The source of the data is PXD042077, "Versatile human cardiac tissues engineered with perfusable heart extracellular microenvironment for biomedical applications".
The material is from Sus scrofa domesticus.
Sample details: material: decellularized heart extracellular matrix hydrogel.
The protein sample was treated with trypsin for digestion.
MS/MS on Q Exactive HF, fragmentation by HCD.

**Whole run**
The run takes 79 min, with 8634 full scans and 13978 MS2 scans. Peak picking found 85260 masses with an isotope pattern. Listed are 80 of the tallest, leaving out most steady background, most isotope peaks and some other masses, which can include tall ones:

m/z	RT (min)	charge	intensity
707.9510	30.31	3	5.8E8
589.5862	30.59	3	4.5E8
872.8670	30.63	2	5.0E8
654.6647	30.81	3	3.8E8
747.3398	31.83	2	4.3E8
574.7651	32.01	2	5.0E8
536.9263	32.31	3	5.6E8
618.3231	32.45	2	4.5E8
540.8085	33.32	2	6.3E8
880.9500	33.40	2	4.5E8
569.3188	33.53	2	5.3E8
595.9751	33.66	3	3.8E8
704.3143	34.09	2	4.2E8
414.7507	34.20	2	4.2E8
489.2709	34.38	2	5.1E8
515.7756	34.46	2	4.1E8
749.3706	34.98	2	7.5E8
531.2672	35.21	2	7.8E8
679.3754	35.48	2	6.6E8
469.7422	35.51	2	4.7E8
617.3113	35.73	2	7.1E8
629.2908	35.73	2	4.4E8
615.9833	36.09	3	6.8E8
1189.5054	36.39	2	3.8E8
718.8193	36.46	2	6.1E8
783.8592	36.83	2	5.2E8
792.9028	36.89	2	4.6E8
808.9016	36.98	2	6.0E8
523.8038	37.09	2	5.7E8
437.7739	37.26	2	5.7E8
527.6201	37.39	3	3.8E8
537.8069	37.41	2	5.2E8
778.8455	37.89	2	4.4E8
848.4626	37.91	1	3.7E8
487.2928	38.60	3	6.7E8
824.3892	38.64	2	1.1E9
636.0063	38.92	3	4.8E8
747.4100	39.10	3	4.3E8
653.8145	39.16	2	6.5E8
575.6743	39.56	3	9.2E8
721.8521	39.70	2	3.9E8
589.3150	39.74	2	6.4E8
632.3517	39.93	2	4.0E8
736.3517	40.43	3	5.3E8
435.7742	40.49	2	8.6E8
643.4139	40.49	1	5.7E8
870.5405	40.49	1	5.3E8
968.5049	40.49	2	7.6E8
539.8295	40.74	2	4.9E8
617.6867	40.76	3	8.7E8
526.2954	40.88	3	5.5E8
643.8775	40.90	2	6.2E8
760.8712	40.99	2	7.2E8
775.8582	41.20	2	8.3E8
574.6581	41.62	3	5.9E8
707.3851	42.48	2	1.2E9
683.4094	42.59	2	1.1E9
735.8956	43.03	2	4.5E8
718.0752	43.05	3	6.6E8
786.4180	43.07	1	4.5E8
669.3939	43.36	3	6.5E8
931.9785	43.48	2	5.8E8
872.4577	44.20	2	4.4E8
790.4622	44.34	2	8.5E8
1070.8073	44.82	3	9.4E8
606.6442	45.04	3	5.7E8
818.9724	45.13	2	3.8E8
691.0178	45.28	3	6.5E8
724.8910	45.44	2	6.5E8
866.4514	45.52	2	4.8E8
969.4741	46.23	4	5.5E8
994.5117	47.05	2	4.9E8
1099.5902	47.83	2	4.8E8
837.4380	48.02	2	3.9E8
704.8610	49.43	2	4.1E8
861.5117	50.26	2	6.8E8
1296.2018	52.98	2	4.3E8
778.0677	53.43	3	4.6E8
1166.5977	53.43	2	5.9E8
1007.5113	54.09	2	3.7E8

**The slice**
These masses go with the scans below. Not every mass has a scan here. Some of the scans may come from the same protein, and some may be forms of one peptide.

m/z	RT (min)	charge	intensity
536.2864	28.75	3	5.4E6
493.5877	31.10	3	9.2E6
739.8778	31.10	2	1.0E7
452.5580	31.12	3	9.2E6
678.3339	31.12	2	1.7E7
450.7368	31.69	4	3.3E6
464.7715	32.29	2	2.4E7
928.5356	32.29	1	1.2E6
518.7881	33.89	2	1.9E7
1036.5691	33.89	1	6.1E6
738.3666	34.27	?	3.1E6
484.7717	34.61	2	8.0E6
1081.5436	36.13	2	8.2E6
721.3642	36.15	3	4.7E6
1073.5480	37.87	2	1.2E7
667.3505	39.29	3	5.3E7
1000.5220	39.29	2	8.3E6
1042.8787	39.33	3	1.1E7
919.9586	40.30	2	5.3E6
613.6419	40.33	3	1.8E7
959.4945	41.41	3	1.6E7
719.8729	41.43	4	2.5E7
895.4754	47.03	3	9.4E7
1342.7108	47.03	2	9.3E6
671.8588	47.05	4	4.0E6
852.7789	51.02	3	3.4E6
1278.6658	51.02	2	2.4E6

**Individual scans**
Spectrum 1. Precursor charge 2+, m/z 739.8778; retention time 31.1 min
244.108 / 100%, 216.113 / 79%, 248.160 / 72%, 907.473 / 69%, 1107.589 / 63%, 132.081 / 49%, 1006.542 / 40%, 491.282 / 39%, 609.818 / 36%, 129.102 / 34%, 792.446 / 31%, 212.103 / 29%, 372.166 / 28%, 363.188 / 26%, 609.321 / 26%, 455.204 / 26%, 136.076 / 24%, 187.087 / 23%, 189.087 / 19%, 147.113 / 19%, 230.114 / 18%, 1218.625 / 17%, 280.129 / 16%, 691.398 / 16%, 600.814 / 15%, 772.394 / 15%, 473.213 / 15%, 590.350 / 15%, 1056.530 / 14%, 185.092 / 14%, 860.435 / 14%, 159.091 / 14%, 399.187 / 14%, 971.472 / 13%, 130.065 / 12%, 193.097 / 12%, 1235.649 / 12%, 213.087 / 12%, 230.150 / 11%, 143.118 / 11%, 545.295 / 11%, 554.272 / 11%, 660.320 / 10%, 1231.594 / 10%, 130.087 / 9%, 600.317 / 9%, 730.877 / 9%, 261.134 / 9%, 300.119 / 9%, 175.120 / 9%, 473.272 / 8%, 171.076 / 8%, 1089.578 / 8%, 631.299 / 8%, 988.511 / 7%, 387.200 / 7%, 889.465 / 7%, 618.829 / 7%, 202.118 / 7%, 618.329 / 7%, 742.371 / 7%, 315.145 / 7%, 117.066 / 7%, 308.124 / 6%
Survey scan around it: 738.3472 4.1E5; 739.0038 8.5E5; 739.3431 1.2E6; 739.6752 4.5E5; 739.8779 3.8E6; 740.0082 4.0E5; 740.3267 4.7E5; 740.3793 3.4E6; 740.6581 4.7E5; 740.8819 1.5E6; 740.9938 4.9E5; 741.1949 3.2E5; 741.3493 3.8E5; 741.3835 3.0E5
Top candidate: GWQTVDTTVKDTK
ID confidence: almost certain
From: Titin (A0A8D0P1X1)
Peak identities: y1 +K at 147.11, y2 +T at 248.16, y3 +D at 363.19, y4 +K at 491.28, y5 +V at 590.35, y6 +T at 691.40, y7 +T at 792.45, y8 +D at 907.47, y9 +V at 1006.54, y10 +T at 1107.59, y11 +Q at 1235.65, y11^2+ at 618.33, b2 +GW at 244.11, b3 +Q at 372.17, b4 +T at 473.21, b11 at 1231.59, y1-H2O at 129.10, y1-NH3 at 130.09, y2-H2O at 230.15, y4-H2O at 473.27, y8-H2O at 889.47, y10-H2O at 1089.58, y10-H2O^2+ at 545.30, y11-NH3 at 1218.63, y11-H2O^2+ at 609.32, y11-NH3^2+ at 609.82, b4-H2O at 455.20, b5-H2O at 554.27, a2 at 216.11, p-H2O^2+ at 730.88, internal QT-CO at 202.12, internal QT-H2O at 212.10, internal QT at 230.11, internal WQ at 315.15, W immonium at 159.09, y11^2+ 13C at 618.83

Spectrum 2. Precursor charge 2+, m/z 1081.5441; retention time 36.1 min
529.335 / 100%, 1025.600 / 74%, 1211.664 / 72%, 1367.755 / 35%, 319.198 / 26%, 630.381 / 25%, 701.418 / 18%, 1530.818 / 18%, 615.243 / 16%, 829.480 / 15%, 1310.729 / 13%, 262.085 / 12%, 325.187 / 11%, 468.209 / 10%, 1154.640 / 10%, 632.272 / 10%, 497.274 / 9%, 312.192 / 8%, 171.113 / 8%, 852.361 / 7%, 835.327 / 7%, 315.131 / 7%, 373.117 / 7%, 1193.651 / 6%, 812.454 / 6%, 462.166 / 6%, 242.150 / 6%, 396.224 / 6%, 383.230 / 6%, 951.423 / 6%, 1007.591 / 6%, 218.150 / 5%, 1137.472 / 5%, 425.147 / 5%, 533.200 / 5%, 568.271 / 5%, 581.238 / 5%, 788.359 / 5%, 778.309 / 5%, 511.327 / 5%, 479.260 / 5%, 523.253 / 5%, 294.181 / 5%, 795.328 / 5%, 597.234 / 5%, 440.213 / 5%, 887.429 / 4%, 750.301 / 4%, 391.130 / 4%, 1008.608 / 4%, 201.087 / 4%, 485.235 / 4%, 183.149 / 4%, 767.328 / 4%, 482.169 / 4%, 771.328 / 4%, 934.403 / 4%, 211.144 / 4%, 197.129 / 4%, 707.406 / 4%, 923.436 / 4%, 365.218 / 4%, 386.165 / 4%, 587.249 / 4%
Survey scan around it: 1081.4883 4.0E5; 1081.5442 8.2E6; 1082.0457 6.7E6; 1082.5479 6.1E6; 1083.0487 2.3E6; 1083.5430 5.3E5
Top candidate: VAAENM(+15.99)YGVGEPVQATPITAK
ID confidence: almost certain
From: Titin (A0A8D0P1X1)
Peak identities: y2 +AK at 218.15, y3 +T at 319.20, y5 +PI at 529.34, y6 +T at 630.38, y7 +A at 701.42, y8 +Q at 829.48, y10 +PV at 1025.60, y11 +E at 1154.64, y12 +G at 1211.66, y13 +V at 1310.73, y14 +G at 1367.76, y15 +Y at 1530.82, b2 +VA at 171.11, b3 +A at 242.15, b5 +EN at 485.24, b6 +M(+15.99) at 632.27, b7 +Y at 795.33, b8 +G at 852.36, b9 +V at 951.42, y5-H2O at 511.33, y8-NH3 at 812.45, y10-H2O at 1007.59, y12-H2O at 1193.65, b5-NH3 at 468.21, b6-CH4SO at 568.27, b6-NH3 at 615.24, b7-NH3 at 778.31, b8-CH4SO at 788.36, b8-NH3 at 835.33, b9-CH4SO at 887.43, b9-NH3 at 934.40, a9 at 923.44, internal PI-CO at 183.15, internal PV at 197.13, internal AE at 201.09, internal PI at 211.14, internal NM(+15.99) at 262.09, internal TPI-H2O at 294.18, internal TPI at 312.19, internal AEN at 315.13, internal PVQ at 325.19, internal ENM(+15.99)-H2O at 373.12, internal ATPI at 383.23, internal AAEN at 386.17, internal ENM(+15.99) at 391.13, internal PVQA at 396.22, internal NM(+15.99)Y at 425.15, internal AENM(+15.99) at 462.17, internal NM(+15.99)YG at 482.17, internal PVQAT at 497.27

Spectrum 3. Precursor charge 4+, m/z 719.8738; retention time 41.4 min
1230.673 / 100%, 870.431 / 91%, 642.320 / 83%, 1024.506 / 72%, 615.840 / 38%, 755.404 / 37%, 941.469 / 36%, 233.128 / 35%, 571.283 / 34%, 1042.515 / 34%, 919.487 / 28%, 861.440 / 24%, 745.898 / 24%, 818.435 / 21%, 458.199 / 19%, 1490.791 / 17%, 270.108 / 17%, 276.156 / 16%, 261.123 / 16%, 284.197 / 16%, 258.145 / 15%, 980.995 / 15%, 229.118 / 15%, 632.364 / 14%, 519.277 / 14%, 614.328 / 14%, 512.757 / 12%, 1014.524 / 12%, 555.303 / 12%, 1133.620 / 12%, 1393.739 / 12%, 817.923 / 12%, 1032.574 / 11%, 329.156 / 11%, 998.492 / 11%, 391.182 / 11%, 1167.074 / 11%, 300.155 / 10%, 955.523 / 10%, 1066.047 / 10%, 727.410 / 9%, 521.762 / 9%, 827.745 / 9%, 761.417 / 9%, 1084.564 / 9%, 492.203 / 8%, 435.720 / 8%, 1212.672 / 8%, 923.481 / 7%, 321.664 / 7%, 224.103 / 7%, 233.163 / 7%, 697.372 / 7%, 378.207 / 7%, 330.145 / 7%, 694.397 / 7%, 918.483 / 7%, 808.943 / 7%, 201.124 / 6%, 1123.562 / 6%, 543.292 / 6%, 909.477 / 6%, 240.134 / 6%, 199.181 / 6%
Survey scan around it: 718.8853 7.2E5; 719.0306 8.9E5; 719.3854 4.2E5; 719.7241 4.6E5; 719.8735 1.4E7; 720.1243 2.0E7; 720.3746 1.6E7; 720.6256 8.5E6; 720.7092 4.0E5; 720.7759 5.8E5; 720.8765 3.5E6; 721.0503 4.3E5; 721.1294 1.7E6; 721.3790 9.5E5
Top candidate: RGDEIALDATISGSPYPTITWLKDEK
ID confidence: almost certain
From: Titin (A0A8D0P1X1)
Peak identities: y2 +EK at 276.16, y3 +D at 391.18, y4 +K at 519.28, y5 +L at 632.36, y6 +W at 818.44, y7 +T at 919.49, y8 +I at 1032.57, y9 +T at 1133.62, y10 +P at 1230.67, y10^2+ at 615.84, y11 +Y at 1393.74, y11^2+ at 697.37, y12 +P at 1490.79, y12^2+ at 745.90, y14^2+ +GS at 817.92, y15^2+ +S at 861.44, b3 +RGD at 329.16, b4 +E at 458.20, b5 +I at 571.28, b6 +A at 642.32, b6^2+ at 321.66, b7 +L at 755.40, b7^2+ at 378.21, b8 +D at 870.43, b8^2+ at 435.72, b9 +A at 941.47, b10 +T at 1042.52, b10^2+ at 521.76, y2-H2O at 258.15, y10-H2O at 1212.67, y16-NH3^2+ at 909.48, b10-H2O at 1024.51, b10-H2O^2+ at 512.76, a5 at 543.29, a6 at 614.33, a7 at 727.41, a10 at 1014.52, internal IS at 201.12, internal LD at 229.12, internal PY-CO at 233.13, internal PY at 261.12, internal ALD at 300.16

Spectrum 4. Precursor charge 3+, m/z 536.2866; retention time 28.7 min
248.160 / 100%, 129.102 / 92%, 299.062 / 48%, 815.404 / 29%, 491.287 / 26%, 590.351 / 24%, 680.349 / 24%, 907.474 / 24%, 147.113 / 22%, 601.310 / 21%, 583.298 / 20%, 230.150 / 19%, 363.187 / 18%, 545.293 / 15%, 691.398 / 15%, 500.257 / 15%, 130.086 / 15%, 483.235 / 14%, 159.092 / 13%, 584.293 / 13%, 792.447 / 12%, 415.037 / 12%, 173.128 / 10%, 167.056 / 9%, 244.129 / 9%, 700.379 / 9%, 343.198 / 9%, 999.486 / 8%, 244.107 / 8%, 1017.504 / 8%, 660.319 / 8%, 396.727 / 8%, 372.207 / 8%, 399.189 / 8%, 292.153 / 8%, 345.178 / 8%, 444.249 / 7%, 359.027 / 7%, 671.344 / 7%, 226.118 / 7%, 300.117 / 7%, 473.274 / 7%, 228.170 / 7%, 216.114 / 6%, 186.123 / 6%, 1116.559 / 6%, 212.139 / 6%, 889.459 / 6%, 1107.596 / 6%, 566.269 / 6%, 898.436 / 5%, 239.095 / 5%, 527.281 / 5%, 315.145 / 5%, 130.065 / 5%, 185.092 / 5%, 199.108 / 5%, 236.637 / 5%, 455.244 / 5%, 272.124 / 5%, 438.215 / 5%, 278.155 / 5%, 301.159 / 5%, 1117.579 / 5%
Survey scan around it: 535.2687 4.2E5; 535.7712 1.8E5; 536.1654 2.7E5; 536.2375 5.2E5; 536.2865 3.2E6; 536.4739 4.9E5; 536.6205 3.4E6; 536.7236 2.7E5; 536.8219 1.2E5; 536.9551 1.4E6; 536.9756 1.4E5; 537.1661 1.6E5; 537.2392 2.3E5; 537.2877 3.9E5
Against scan 1, the neutral mass is about 128.10 Da heavier. Recurring here: that scan's y2, y3, y4, y5, y6, y7, y8 and y10. Moved by the same mass: scan 1's b2 to 372.21 (b3 here), b3 to 500.26 (b4 here), b4 to 601.31 (b5 here).
Top candidate: KGWQTVDTTVKDTK
ID confidence: almost certain
From: Titin (A0A8D0P1X1)
Peak identities: y1 +K at 147.11, y2 +T at 248.16, y3 +D at 363.19, y4 +K at 491.29, y5 +V at 590.35, y6 +T at 691.40, y7 +T at 792.45, y7^2+ at 396.73, y8 +D at 907.47, y10 +TV at 1107.60, b2 +KG at 186.12, b3 +W at 372.21, b4 +Q at 500.26, b5 +T at 601.31, b5^2+ at 301.16, b6 +V at 700.38, b7 +D at 815.40, b9 +TT at 1017.50, b10 +V at 1116.56, b12^2+ +KD at 680.35, y1-H2O at 129.10, y1-NH3 at 130.09, y2-H2O at 230.15, y3-H2O at 345.18, y4-H2O at 473.27, y8-H2O at 889.46, y10-H2O^2+ at 545.29, b4-NH3 at 483.24, b5-H2O at 583.30, b5-H2O^2+ at 292.15, b8-H2O at 898.44, b9-H2O at 999.49, b12-H2O^2+ at 671.34, internal GW-CO at 216.11, internal VK at 228.17, internal GW at 244.11, internal KD at 244.13, internal WQ at 315.15, internal VKD at 343.20, internal TVKD at 444.25, W immonium at 159.09

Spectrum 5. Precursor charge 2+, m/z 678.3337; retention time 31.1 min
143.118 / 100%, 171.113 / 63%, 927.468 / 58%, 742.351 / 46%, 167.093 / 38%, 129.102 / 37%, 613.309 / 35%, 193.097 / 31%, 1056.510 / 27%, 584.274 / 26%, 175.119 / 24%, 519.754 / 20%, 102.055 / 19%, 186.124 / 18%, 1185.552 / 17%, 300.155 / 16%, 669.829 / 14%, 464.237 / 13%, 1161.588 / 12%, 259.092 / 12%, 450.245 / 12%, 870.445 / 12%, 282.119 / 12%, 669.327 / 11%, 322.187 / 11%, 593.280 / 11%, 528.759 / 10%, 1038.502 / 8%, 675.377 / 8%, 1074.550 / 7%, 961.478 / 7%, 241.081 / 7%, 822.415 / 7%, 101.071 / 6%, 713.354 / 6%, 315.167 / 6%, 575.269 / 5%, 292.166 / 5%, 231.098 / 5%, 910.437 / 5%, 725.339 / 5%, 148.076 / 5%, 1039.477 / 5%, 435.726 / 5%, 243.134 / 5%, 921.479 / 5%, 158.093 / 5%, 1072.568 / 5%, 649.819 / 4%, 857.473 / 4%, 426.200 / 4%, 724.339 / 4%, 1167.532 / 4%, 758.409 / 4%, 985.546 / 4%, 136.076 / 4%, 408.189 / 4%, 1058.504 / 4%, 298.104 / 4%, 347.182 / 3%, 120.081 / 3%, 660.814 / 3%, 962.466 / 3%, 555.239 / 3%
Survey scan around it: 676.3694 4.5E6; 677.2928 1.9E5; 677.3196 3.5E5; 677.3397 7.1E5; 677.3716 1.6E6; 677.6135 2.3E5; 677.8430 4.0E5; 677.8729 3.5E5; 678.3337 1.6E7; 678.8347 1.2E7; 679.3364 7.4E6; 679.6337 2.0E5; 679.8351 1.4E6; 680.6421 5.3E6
Top candidate: GLEEGKEYQFR
ID confidence: almost certain
From: Titin (A0A8D0P1X1)
Peak identities: y1 +R at 175.12, y2 +F at 322.19, y3 +Q at 450.25, y4 +Y at 613.31, y5 +E at 742.35, y6 +K at 870.45, y6^2+ at 435.73, y7 +G at 927.47, y7^2+ at 464.24, y8 +E at 1056.51, y8^2+ at 528.76, y9 +E at 1185.55, y9^2+ at 593.28, y10^2+ +L at 649.82, b2 +GL at 171.11, b3 +E at 300.16, y1-NH3 at 158.09, y5-H2O at 724.34, y7-NH3 at 910.44, y8-H2O at 1038.50, y8-NH3 at 1039.48, y8-H2O^2+ at 519.75, y9-H2O at 1167.53, y9-H2O^2+ at 584.27, b7-H2O at 725.34, a2 at 143.12, p-H2O^2+ at 669.33, internal GK at 186.12, internal EE-CO at 231.10, internal EE-H2O at 241.08, internal LE at 243.13, internal EE at 259.09, internal EGK at 315.17, Q immonium at 101.07, E immonium at 102.06, F immonium at 120.08, Y immonium at 136.08, p-H2O^2+ 13C at 669.83

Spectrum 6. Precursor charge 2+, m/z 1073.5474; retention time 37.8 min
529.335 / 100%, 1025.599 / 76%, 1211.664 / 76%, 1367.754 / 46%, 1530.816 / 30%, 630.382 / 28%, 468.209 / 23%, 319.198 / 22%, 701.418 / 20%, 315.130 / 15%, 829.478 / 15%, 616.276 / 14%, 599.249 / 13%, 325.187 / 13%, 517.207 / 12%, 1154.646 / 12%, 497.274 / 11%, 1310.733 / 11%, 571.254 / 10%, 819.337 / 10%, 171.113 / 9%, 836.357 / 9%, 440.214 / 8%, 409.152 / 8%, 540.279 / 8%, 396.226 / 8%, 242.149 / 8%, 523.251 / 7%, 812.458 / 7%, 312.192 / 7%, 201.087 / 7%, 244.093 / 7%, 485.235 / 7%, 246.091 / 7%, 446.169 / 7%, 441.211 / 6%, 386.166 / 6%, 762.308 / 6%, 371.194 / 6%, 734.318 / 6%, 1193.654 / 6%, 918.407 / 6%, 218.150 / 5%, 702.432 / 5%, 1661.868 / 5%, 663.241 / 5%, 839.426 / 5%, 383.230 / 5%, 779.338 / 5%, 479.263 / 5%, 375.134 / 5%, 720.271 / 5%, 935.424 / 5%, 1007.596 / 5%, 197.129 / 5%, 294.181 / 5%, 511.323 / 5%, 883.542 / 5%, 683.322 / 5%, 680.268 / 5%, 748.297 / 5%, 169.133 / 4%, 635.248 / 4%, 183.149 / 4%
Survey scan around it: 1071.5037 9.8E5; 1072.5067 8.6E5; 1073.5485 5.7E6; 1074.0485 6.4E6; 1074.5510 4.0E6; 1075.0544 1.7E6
Compared with scan 2, the neutral mass is about 15.99 Da lighter. Shared peaks include scan 2's y7, y8, y10, y11, y12, y13, y14 and y15. Moved by the same mass: scan 2's b6 to 616.28, b7 to 779.34, b8 to 836.36, b9 to 935.42.
Top candidate: VAAENMYGVGEPVQATPITAK
ID confidence: almost certain
From: Titin (A0A8D0P1X1)
Peak identities: y2 +AK at 218.15, y3 +T at 319.20, y5 +PI at 529.34, y6 +T at 630.38, y7 +A at 701.42, y8 +Q at 829.48, y10 +PV at 1025.60, y11 +E at 1154.65, y12 +G at 1211.66, y13 +V at 1310.73, y14 +G at 1367.75, y15 +Y at 1530.82, y16 +M at 1661.87, b2 +VA at 171.11, b3 +A at 242.15, b4 +E at 371.19, b5 +N at 485.24, b6 +M at 616.28, b7 +Y at 779.34, b8 +G at 836.36, b9 +V at 935.42, y5-H2O at 511.32, y8-NH3 at 812.46, y10-H2O at 1007.60, y12-H2O at 1193.65, b5-NH3 at 468.21, b6-NH3 at 599.25, b7-NH3 at 762.31, b8-NH3 at 819.34, b9-NH3 at 918.41, internal PV-CO at 169.13, internal PV at 197.13, internal AE at 201.09, internal EN at 244.09, internal NM at 246.09, internal TPI-H2O at 294.18, internal TPI at 312.19, internal AEN at 315.13, internal PVQ at 325.19, internal ENM at 375.13, internal ATPI at 383.23, internal AAEN at 386.17, internal PVQA at 396.23, internal NMY at 409.15, internal AENM at 446.17, internal PVQAT at 497.27

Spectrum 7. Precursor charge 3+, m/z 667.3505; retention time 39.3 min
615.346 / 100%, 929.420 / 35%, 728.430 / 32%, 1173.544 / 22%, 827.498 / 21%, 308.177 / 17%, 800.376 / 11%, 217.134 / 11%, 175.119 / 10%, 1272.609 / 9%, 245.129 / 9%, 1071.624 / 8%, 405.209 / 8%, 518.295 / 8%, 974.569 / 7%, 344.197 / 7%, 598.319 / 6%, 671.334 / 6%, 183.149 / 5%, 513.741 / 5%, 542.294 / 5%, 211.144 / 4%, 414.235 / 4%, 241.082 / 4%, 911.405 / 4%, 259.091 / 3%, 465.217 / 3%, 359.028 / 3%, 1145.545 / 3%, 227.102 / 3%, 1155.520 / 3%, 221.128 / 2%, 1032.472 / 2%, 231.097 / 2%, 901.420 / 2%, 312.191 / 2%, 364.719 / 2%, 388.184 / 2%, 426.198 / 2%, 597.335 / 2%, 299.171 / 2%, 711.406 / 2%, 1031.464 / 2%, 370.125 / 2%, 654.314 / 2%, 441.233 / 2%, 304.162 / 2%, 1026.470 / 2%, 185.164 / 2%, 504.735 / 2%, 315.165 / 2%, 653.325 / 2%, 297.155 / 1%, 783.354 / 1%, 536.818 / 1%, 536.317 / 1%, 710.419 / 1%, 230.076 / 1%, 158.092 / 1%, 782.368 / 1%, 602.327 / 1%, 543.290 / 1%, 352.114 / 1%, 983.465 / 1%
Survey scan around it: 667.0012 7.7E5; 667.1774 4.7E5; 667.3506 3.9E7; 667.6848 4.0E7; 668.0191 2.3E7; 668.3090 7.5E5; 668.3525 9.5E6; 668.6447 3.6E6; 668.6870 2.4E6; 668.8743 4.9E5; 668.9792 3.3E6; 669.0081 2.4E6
Top candidate: KGEVQEEEPFVLPLTER
ID confidence: almost certain
From: Titin (A0A8D0P1X1)
Peak identities: y1 +R at 175.12, y2 +E at 304.16, y3 +T at 405.21, y4 +L at 518.30, y5 +P at 615.35, y5^2+ at 308.18, y6 +L at 728.43, y6^2+ at 364.72, y7 +V at 827.50, y8 +F at 974.57, y9 +P at 1071.62, y9^2+ at 536.32, b3 +KGE at 315.17, b4 +V at 414.24, b5 +Q at 542.29, b6 +E at 671.33, b7 +E at 800.38, b8 +E at 929.42, b8^2+ at 465.22, b9 +P at 1026.47, b9^2+ at 513.74, b10 +F at 1173.54, b11 +V at 1272.61, y1-NH3 at 158.09, y3-NH3 at 388.18, y5-H2O at 597.34, y5-NH3 at 598.32, y5-H2O^2+ at 299.17, y6-H2O at 710.42, y6-NH3 at 711.41, b3-H2O at 297.16, b6-H2O at 653.33, b6-NH3 at 654.31, b7-H2O at 782.37, b7-NH3 at 783.35, b8-H2O at 911.41, b9-H2O^2+ at 504.74, a10 at 1145.55, internal LP-CO at 183.15, internal LP at 211.14, internal PF-CO at 217.13, internal EP at 227.10, internal TE at 231.10, internal EE-H2O at 241.08, internal PF at 245.13, internal EE at 259.09, internal PLT at 312.19, internal PFV at 344.20, internal PLTE at 441.23, y9^2+ 13C at 536.82

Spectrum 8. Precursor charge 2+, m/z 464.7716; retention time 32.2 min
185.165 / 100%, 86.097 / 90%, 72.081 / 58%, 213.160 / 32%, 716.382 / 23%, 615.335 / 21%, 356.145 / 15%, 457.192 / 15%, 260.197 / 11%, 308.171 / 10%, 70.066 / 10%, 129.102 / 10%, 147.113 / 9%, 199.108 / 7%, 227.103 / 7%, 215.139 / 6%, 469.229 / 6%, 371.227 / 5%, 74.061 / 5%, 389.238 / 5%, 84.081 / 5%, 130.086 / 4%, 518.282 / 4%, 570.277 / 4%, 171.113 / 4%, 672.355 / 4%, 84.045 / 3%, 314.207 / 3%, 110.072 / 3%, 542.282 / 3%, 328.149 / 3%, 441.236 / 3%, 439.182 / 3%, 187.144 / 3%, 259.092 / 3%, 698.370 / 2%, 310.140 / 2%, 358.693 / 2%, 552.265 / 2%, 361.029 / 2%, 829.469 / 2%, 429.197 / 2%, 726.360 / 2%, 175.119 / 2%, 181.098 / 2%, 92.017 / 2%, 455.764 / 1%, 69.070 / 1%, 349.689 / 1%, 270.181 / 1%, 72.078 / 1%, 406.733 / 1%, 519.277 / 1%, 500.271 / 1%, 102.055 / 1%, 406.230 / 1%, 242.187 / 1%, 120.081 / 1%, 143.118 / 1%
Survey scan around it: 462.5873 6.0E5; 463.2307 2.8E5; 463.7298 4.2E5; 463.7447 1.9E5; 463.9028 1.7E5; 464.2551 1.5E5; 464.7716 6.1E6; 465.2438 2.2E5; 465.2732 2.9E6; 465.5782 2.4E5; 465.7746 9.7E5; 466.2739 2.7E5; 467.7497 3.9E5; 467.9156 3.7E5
Top candidate: VITPEEIK
ID confidence: almost certain
From: Titin (A0A8D0P1X1)
Peak identities: y1 +K at 147.11, y2 +I at 260.20, y3 +E at 389.24, y4 +E at 518.28, y5 +P at 615.34, y5^2+ at 308.17, y6 +T at 716.38, y6^2+ at 358.69, y7 +I at 829.47, b2 +VI at 213.16, b3 +T at 314.21, y1-H2O at 129.10, y1-NH3 at 130.09, y2-H2O at 242.19, y3-H2O at 371.23, y4-H2O at 500.27, y6-H2O at 698.37, y6-H2O^2+ at 349.69, y7-H2O^2+ at 406.23, a2 at 185.17, p-H2O^2+ at 455.76, internal TP-CO at 171.11, internal TP-H2O at 181.10, internal IT-CO at 187.14, internal TP at 199.11, internal IT at 215.14, internal PE at 227.10, internal EE at 259.09, internal TPE-H2O at 310.14, internal TPE at 328.15, internal PEE at 356.15, internal ITPE at 441.24, internal TPEE at 457.19, internal PEEI at 469.23, P immonium at 70.07, V immonium at 72.08, T immonium at 74.06, E-H2O immonium at 84.05, K-NH3 immonium at 84.08, L/I immonium at 86.10, E immonium at 102.06

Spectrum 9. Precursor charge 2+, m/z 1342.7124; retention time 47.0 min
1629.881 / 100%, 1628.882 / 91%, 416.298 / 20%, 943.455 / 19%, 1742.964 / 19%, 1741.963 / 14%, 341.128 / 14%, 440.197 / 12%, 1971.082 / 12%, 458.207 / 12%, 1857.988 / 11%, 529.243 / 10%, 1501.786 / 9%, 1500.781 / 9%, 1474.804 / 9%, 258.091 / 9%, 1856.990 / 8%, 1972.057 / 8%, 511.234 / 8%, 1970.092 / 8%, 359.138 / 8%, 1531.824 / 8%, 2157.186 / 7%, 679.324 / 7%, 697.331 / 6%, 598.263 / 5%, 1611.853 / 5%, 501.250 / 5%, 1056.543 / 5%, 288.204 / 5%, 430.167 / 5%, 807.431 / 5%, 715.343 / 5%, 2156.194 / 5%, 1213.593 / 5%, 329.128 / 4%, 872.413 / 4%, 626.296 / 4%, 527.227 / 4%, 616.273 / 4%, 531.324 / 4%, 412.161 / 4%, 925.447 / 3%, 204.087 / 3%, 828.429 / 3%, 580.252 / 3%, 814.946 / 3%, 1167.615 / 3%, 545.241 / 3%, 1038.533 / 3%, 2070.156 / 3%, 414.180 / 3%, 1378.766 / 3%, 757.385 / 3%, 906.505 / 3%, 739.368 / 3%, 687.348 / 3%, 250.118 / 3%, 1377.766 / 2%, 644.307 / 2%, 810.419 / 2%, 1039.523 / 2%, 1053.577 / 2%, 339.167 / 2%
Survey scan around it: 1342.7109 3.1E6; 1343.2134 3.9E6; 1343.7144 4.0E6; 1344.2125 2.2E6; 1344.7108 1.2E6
Top candidate: APC(+57.02)TVSVLDIPGPPINFVFEDIRK
ID confidence: almost certain
From: Titin (A0A8D0P1X1)
Peak identities: y3 +IRK at 416.30, y4 +D at 531.32, y6 +FE at 807.43, y7 +V at 906.51, y8 +F at 1053.58, y9 +N at 1167.62, y11 +PI at 1377.77, y12 +P at 1474.80, y13 +G at 1531.82, y14 +P at 1628.88, y14^2+ at 814.95, y15 +I at 1741.96, y16 +D at 1856.99, y17 +L at 1970.09, y19 +SV at 2156.19, b3 +APC(+57.02) at 329.13, b5 +TV at 529.24, b6 +S at 616.27, b7 +V at 715.34, b8 +L at 828.43, b9 +D at 943.46, b10 +I at 1056.54, y14-NH3 at 1611.85, b4-H2O at 412.16, b5-H2O at 511.23, b6-H2O at 598.26, b7-H2O at 697.33, b8-H2O at 810.42, b9-H2O at 925.45, b10-H2O at 1038.53, a5 at 501.25, a7 at 687.35, internal PC(+57.02) at 258.09, internal PC(+57.02)T-H2O at 341.13, internal PC(+57.02)T at 359.14, internal PC(+57.02)TV at 458.21, internal PC(+57.02)TVS at 545.24, internal PC(+57.02)TVSV at 644.31, y11 13C at 1378.77, y14 13C at 1629.88, y15 13C at 1742.96, y16 13C at 1857.99, y17 13C at 1971.08, y19 13C at 2157.19

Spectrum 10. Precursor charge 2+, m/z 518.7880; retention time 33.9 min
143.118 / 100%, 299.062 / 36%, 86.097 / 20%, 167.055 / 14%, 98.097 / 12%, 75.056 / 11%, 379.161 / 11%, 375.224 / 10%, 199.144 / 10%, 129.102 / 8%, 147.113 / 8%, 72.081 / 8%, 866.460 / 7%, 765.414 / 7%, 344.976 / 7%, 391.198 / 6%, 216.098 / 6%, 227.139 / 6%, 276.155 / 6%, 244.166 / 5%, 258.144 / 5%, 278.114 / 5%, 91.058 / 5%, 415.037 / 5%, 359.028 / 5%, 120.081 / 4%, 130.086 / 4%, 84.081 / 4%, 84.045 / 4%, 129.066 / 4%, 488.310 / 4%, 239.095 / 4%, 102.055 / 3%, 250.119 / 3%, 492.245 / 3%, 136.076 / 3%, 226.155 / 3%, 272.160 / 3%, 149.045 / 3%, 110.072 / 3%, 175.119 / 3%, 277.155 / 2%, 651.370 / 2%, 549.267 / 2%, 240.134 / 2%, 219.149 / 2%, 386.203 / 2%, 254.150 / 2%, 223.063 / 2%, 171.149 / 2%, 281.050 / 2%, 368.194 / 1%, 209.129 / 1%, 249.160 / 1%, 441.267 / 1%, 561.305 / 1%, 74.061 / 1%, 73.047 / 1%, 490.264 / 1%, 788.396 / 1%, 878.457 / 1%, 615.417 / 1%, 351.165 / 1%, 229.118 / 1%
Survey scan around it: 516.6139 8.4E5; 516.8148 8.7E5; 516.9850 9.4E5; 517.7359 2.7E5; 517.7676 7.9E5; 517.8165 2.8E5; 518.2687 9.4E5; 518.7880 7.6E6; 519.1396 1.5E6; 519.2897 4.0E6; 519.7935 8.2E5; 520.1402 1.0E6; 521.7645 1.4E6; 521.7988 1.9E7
Top candidate: (+57.02)-ITNYIVEK
ID confidence: highly likely
From: Titin (A0A8D0P1X1)
Peak identities: y1 +K at 147.11, y2 +E at 276.16, y3 +V at 375.22, y4 +I at 488.31, y5 +Y at 651.37, y6 +N at 765.41, y7 +T at 866.46, b2 +(+57.02)-IT at 272.16, b3 +N at 386.20, b4 +Y at 549.27, y1-H2O at 129.10, y1-NH3 at 130.09, y2-H2O at 258.14, b2-H2O at 254.15, b3-H2O at 368.19, a1 at 143.12, a2 at 244.17, internal TN at 216.10, internal VE at 229.12, internal YI-CO at 249.16, internal NY-CO at 250.12, internal YI at 277.16, internal NY at 278.11, internal TNY at 379.16, internal NYI at 391.20, internal NYIV at 490.26, internal TNYI at 492.25, V immonium at 72.08, T immonium at 74.06, E-H2O immonium at 84.05, K-NH3 immonium at 84.08, L/I immonium at 86.10, E immonium at 102.06, Y immonium at 136.08

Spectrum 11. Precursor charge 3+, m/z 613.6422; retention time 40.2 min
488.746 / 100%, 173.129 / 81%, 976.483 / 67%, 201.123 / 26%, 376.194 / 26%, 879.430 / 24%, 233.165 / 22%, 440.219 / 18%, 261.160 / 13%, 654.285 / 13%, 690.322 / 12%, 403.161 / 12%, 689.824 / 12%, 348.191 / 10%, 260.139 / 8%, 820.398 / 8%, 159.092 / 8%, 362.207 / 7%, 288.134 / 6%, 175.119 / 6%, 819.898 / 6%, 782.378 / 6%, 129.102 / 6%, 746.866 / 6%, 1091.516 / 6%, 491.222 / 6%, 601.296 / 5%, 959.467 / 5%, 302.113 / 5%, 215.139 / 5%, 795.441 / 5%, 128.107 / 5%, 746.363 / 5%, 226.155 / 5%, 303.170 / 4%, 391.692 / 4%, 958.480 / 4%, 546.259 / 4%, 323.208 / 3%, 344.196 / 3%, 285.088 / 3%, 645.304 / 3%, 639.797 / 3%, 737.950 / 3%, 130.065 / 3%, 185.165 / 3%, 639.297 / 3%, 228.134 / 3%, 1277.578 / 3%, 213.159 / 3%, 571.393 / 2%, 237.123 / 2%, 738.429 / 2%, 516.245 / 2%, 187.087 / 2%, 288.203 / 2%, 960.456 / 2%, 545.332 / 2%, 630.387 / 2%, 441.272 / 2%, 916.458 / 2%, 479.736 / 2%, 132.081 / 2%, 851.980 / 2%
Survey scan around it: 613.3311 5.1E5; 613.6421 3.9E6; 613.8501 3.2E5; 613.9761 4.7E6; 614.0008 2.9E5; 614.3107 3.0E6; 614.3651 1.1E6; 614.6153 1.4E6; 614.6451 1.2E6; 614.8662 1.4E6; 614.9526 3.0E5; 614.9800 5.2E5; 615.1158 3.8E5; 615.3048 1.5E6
Top candidate: SIFLTWDPPKYDGGSR
ID confidence: almost certain
From: Titin (A0A8D0P1X1)
Peak identities: y1 +R at 175.12, y4 +GGS at 376.19, y5 +D at 491.22, y6 +Y at 654.29, y7 +K at 782.38, y7^2+ at 391.69, y8 +P at 879.43, y8^2+ at 440.22, y9 +P at 976.48, y9^2+ at 488.75, y10 +D at 1091.52, y10^2+ at 546.26, y11^2+ +W at 639.30, y12^2+ +T at 689.82, y13^2+ +L at 746.36, y14^2+ +F at 819.90, b2 +SI at 201.12, b3 +F at 348.19, y9-H2O at 958.48, y9-H2O^2+ at 479.74, a2 at 173.13, internal LT at 215.14, internal PK at 226.16, internal IF-CO at 233.17, internal TW-CO at 260.14, internal IF at 261.16, internal TW at 288.13, internal WD at 302.11, internal PPK at 323.21, internal FLT-H2O at 344.20, internal FLT at 362.21, internal TWD at 403.16, internal LTWD at 516.25, internal PPKYD at 601.30, W immonium at 159.09, y11^2+ 13C at 639.80, y12^2+ 13C at 690.32, y13^2+ 13C at 746.87, y14^2+ 13C at 820.40

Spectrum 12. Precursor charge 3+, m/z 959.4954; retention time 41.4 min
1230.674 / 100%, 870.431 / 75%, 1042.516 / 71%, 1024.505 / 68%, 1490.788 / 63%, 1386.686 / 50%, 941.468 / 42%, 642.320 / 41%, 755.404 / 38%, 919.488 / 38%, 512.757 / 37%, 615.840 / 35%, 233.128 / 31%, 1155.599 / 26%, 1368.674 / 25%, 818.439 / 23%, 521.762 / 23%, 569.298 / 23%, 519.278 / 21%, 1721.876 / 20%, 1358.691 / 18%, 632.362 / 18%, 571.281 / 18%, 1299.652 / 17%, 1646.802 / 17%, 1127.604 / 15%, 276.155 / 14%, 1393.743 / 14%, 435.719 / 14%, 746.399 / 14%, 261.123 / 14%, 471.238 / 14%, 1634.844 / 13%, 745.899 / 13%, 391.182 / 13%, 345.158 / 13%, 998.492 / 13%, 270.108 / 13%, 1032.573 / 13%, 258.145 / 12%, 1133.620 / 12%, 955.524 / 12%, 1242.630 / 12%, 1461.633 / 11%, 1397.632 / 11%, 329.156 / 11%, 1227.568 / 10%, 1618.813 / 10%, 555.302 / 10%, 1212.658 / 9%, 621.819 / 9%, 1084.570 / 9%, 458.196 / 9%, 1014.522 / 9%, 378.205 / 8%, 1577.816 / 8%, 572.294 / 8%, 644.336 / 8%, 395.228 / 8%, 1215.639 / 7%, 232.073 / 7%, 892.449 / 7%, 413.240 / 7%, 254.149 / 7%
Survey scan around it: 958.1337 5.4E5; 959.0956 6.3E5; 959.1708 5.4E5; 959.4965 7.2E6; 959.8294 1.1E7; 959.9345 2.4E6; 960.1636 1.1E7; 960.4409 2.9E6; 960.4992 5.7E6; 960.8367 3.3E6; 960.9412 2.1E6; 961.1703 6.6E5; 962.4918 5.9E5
Same neutral mass as scan 3, at another charge and at about the same time. Shared peaks include that scan's y7, y8, y9, y10, y10^2+, y11, y12 and y12^2+.
Top candidate: RGDEIALDATISGSPYPTITWLKDEK
ID confidence: almost certain
From: Titin (A0A8D0P1X1)
Peak identities: y2 +EK at 276.16, y3 +D at 391.18, y4 +K at 519.28, y5 +L at 632.36, y6 +W at 818.44, y7 +T at 919.49, y8 +I at 1032.57, y9 +T at 1133.62, y10 +P at 1230.67, y10^2+ at 615.84, y11 +Y at 1393.74, y12 +P at 1490.79, y12^2+ at 745.90, y13 +S at 1577.82, y14 +G at 1634.84, y15 +S at 1721.88, b3 +RGD at 329.16, b4 +E at 458.20, b5 +I at 571.28, b6 +A at 642.32, b7 +L at 755.40, b7^2+ at 378.21, b8 +D at 870.43, b8^2+ at 435.72, b9 +A at 941.47, b9^2+ at 471.24, b10 +T at 1042.52, b10^2+ at 521.76, b11 +I at 1155.60, b12 +S at 1242.63, b12^2+ at 621.82, b13 +G at 1299.65, b14 +S at 1386.69, b16 +PY at 1646.80, y2-H2O at 258.15, y10-H2O at 1212.66, b10-H2O at 1024.51, b10-H2O^2+ at 512.76, b11-H2O^2+ at 569.30, b14-H2O at 1368.67, a10 at 1014.52, a11 at 1127.60, a14 at 1358.69, a16 at 1618.81, internal PY-CO at 233.13, internal PY at 261.12, internal IALD at 413.24, y12^2+ 13C at 746.40

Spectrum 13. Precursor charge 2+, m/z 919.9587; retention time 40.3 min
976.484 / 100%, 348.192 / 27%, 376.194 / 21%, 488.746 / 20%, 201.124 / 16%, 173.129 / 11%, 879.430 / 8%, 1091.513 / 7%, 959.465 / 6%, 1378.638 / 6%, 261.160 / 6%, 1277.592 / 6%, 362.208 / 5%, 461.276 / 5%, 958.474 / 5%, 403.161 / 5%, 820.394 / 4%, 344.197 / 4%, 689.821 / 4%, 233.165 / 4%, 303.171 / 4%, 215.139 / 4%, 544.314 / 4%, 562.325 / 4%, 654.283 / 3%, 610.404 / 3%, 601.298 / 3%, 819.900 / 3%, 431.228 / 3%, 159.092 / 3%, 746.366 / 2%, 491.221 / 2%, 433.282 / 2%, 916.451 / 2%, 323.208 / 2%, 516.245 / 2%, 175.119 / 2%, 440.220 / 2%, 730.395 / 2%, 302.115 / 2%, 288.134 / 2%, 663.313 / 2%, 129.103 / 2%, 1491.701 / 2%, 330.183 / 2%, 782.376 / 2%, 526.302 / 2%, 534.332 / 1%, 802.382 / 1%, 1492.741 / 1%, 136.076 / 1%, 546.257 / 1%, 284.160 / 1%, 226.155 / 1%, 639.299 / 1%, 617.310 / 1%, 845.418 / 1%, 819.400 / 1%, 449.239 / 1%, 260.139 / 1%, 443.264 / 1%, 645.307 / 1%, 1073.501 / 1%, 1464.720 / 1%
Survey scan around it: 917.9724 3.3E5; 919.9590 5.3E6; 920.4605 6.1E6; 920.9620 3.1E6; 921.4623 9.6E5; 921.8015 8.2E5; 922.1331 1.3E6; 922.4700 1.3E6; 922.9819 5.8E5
Same neutral mass as scan 11, in a different charge state and at about the same time. The peaks in common include that scan's y9, y9^2+, y10, y10^2+, y11^2+, y12^2+, y13^2+ and y14^2+.
Top candidate: SIFLTWDPPKYDGGSR
ID confidence: almost certain
From: Titin (A0A8D0P1X1)
Peak identities: y1 +R at 175.12, y4 +GGS at 376.19, y5 +D at 491.22, y6 +Y at 654.28, y7 +K at 782.38, y8 +P at 879.43, y8^2+ at 440.22, y9 +P at 976.48, y9^2+ at 488.75, y10 +D at 1091.51, y10^2+ at 546.26, y11 +W at 1277.59, y11^2+ at 639.30, y12 +T at 1378.64, y12^2+ at 689.82, y13^2+ +L at 746.37, y14^2+ +F at 819.90, b2 +SI at 201.12, b3 +F at 348.19, b4 +L at 461.28, b5 +T at 562.33, y9-H2O at 958.47, y9-NH3 at 959.47, y10-H2O at 1073.50, b3-H2O at 330.18, b4-H2O at 443.26, b5-H2O at 544.31, b6-H2O at 730.40, b7-H2O at 845.42, a2 at 173.13, a4 at 433.28, a5 at 534.33, internal LT at 215.14, internal PK at 226.16, internal IF-CO at 233.17, internal TW-CO at 260.14, internal IF at 261.16, internal TW at 288.13, internal WD at 302.12, internal PPK at 323.21, internal FLT-H2O at 344.20, internal FLT at 362.21, internal TWD at 403.16, internal LTWD at 516.25, internal PPKYD at 601.30, Y immonium at 136.08, W immonium at 159.09

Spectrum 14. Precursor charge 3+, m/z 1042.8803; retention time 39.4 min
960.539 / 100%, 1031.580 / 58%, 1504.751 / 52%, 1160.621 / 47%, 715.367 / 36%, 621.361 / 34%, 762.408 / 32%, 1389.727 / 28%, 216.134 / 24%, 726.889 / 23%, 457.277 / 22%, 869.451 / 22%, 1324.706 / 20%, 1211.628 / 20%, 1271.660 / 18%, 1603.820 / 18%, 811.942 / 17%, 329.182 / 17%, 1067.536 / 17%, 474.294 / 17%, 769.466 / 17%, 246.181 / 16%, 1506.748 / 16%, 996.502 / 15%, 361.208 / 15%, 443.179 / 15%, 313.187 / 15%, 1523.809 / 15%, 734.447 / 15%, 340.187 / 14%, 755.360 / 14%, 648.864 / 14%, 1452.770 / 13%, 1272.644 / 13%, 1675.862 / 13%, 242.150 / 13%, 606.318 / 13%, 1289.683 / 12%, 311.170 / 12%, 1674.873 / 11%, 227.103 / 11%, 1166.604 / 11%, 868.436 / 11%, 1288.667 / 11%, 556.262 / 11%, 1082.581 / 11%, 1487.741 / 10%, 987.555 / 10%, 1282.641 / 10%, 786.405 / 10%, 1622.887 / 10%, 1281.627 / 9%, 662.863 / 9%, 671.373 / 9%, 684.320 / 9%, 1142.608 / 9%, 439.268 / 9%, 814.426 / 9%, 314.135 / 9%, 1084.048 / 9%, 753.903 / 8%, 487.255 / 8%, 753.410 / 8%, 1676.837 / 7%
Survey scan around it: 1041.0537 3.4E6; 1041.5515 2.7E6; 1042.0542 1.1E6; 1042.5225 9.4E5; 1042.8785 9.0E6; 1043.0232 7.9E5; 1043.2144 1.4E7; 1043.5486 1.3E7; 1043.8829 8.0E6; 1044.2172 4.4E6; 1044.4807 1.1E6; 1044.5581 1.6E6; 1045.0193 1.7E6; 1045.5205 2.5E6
Top candidate: LGASKPSKPTDEIQAVDTQEAPEIFLDVK
ID confidence: almost certain
From: Titin (A0A8D0P1X1)
Peak identities: y2 +VK at 246.18, y3 +D at 361.21, y4 +L at 474.29, y5 +F at 621.36, y6 +I at 734.45, y8 +PE at 960.54, y9 +A at 1031.58, y10 +E at 1160.62, y12 +TQ at 1389.73, y13 +D at 1504.75, y14 +V at 1603.82, y15 +A at 1674.87, b3 +LGA at 242.15, b4 +S at 329.18, b5 +K at 457.28, b11 at 1082.58, b12 +E at 1211.63, b12^2+ at 606.32, b13 +I at 1324.71, b13^2+ at 662.86, b14 +Q at 1452.77, b14^2+ at 726.89, b15 +A at 1523.81, b15^2+ at 762.41, b16 +V at 1622.89, b16^2+ at 811.94, b17^2+ +D at 869.45, b21^2+ at 1084.05, y10-H2O at 1142.61, y11-NH3 at 1271.66, y13-NH3 at 1487.74, b4-H2O at 311.17, b5-H2O at 439.27, b15-H2O^2+ at 753.41, internal SK at 216.13, internal PE at 227.10, internal SKP at 313.19, internal PTD at 314.14, internal PEI at 340.19, internal PTDE at 443.18, internal PEIF at 487.26, internal PTDEI at 556.26, internal PTDEIQ at 684.32, internal PEIFLD at 715.37, y15 13C at 1675.86

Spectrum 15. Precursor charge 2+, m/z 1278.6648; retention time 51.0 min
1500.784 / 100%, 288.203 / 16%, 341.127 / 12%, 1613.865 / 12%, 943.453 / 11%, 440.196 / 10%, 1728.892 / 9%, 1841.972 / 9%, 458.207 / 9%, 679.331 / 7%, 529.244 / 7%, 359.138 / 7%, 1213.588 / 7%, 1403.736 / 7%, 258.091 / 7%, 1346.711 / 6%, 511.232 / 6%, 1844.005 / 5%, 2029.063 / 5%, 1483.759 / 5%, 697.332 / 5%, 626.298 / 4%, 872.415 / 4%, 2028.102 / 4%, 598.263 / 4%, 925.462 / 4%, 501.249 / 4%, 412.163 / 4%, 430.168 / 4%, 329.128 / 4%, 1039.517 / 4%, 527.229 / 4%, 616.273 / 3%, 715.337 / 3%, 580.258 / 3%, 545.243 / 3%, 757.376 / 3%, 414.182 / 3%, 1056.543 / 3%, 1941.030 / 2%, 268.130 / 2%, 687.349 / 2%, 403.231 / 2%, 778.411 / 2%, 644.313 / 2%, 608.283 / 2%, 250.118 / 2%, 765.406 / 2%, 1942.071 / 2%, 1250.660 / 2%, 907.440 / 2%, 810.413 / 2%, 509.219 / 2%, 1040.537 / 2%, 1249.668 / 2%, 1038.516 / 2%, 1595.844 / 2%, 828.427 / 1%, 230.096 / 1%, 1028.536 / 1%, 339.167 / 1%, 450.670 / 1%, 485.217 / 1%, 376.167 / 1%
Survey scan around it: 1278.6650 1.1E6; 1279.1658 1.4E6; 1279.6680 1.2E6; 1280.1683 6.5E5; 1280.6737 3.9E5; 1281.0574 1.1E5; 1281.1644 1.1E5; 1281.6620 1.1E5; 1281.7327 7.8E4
Relative to scan 9, this peptide measures about 128.10 Da lighter. Recurring here: scan 9's b3, b5, b6, b7, b8, b9 and b10. Shifted by that mass: that scan's y3 to 288.20 (y2 here), y4 to 403.23 (y3 here), y6 to 679.33 (y5 here), y7 to 778.41 (y6 here), y8 to 925.46 (y7 here).
Top candidate: APC(+57.02)TVSVLDIPGPPINFVFEDIR
ID confidence: almost certain
From: Titin (A0A8D0P1X1)
Peak identities: y2 +IR at 288.20, y3 +D at 403.23, y5 +FE at 679.33, y6 +V at 778.41, y7 +F at 925.46, y8 +N at 1039.52, y10 +PI at 1249.67, y11 +P at 1346.71, y12 +G at 1403.74, y13 +P at 1500.78, y14 +I at 1613.87, y15 +D at 1728.89, y16 +L at 1841.97, y17 +V at 1941.03, y18 +S at 2028.10, b3 +APC(+57.02) at 329.13, b4 +T at 430.17, b5 +V at 529.24, b6 +S at 616.27, b7 +V at 715.34, b8 +L at 828.43, b9 +D at 943.45, b10 +I at 1056.54, y13-NH3 at 1483.76, y14-H2O at 1595.84, b4-H2O at 412.16, b5-H2O at 511.23, b6-H2O at 598.26, b7-H2O at 697.33, b8-H2O at 810.41, b10-H2O at 1038.52, a5 at 501.25, a7 at 687.35, internal PC(+57.02)-CO at 230.10, internal PC(+57.02) at 258.09, internal PC(+57.02)T-H2O at 341.13, internal PC(+57.02)T at 359.14, internal PC(+57.02)TV at 458.21

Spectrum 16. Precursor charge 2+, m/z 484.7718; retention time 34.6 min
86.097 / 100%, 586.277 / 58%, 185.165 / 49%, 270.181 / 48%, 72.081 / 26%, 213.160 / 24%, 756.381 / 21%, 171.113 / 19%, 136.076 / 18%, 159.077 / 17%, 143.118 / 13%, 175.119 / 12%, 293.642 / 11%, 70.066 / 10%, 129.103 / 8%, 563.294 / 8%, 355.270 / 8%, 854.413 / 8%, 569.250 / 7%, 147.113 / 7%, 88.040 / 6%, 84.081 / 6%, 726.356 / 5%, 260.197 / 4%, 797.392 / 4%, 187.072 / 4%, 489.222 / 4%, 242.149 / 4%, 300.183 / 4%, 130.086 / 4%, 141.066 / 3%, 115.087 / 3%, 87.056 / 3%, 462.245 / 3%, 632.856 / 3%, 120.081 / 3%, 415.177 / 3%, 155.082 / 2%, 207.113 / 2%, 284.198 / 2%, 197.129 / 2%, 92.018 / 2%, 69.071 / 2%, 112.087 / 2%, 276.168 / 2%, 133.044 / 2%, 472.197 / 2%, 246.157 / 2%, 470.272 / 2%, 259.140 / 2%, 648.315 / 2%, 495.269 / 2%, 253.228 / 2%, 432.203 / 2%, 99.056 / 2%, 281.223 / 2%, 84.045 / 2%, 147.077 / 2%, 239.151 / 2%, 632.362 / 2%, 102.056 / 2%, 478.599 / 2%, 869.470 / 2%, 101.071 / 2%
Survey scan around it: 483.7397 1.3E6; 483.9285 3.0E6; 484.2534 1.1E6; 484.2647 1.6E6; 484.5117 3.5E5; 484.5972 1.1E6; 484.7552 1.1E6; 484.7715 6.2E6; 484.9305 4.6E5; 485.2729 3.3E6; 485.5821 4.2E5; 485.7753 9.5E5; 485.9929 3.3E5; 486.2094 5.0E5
Top candidate: VIGLPGPC(+57.02)R
ID confidence: almost certain
From: Titin (A0A8D0P1X1)
Peak identities: y1 +R at 175.12, y3 +PC(+57.02) at 432.20, y4 +G at 489.22, y5 +P at 586.28, y5^2+ at 293.64, y7 +GL at 756.38, y8 +I at 869.47, b2 +VI at 213.16, b3 +G at 270.18, y3-NH3 at 415.18, y4-NH3 at 472.20, y5-NH3 at 569.25, a2 at 185.17, internal IG-CO at 143.12, internal PG at 155.08, internal IG at 171.11, internal IGL at 284.20, P immonium at 70.07, V immonium at 72.08, L/I immonium at 86.10, R-NH3 immonium at 112.09, C(cam) immonium at 133.04

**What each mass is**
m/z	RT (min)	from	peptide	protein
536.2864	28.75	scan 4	KGWQTVDTTVKDTK	Titin (A0A8D0P1X1)
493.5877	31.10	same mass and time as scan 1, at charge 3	GWQTVDTTVKDTK	Titin (A0A8D0P1X1)
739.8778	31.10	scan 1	GWQTVDTTVKDTK	Titin (A0A8D0P1X1)
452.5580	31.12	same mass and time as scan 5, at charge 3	GLEEGKEYQFR	Titin (A0A8D0P1X1)
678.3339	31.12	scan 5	GLEEGKEYQFR	Titin (A0A8D0P1X1)
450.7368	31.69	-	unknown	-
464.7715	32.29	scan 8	VITPEEIK	Titin (A0A8D0P1X1)
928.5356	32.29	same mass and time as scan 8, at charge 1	VITPEEIK	Titin (A0A8D0P1X1)
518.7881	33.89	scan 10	(+57.02)-ITNYIVEK	Titin (A0A8D0P1X1)
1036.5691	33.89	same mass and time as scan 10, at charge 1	(+57.02)-ITNYIVEK	Titin (A0A8D0P1X1)
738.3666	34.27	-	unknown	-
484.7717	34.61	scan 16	VIGLPGPC(+57.02)R	Titin (A0A8D0P1X1)
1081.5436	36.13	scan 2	VAAENM(+15.99)YGVGEPVQATPITAK	Titin (A0A8D0P1X1)
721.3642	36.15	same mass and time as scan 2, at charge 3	VAAENM(+15.99)YGVGEPVQATPITAK	Titin (A0A8D0P1X1)
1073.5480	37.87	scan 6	VAAENMYGVGEPVQATPITAK	Titin (A0A8D0P1X1)
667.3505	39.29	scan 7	KGEVQEEEPFVLPLTER	Titin (A0A8D0P1X1)
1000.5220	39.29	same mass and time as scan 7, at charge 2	KGEVQEEEPFVLPLTER	Titin (A0A8D0P1X1)
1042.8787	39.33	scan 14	LGASKPSKPTDEIQAVDTQEAPEIFLDVK	Titin (A0A8D0P1X1)
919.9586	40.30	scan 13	SIFLTWDPPKYDGGSR	Titin (A0A8D0P1X1)
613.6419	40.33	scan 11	SIFLTWDPPKYDGGSR	Titin (A0A8D0P1X1)
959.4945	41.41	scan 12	RGDEIALDATISGSPYPTITWLKDEK	Titin (A0A8D0P1X1)
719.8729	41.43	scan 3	RGDEIALDATISGSPYPTITWLKDEK	Titin (A0A8D0P1X1)
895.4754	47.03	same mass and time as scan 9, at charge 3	APC(+57.02)TVSVLDIPGPPINFVFEDIRK	Titin (A0A8D0P1X1)
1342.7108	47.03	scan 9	APC(+57.02)TVSVLDIPGPPINFVFEDIRK	Titin (A0A8D0P1X1)
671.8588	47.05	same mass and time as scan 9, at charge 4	APC(+57.02)TVSVLDIPGPPINFVFEDIRK	Titin (A0A8D0P1X1)
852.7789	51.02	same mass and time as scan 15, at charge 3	APC(+57.02)TVSVLDIPGPPINFVFEDIR	Titin (A0A8D0P1X1)
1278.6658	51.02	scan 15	APC(+57.02)TVSVLDIPGPPINFVFEDIR	Titin (A0A8D0P1X1)

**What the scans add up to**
- Scans 1, 2, 3, 4, 5, 6, 7, 8, 9, 10, 11, 12, 13, 14, 15 and 16: 13 peptides of Titin (A0A8D0P1X1). These scans cover residues 7211-7226, 7275-7303, 7465-7485, 7723-7730, 7736-7749, 8084-8092, 8251-8261, 8301-8334, 8345-8361 and 8400-8423 of its 27034 residues.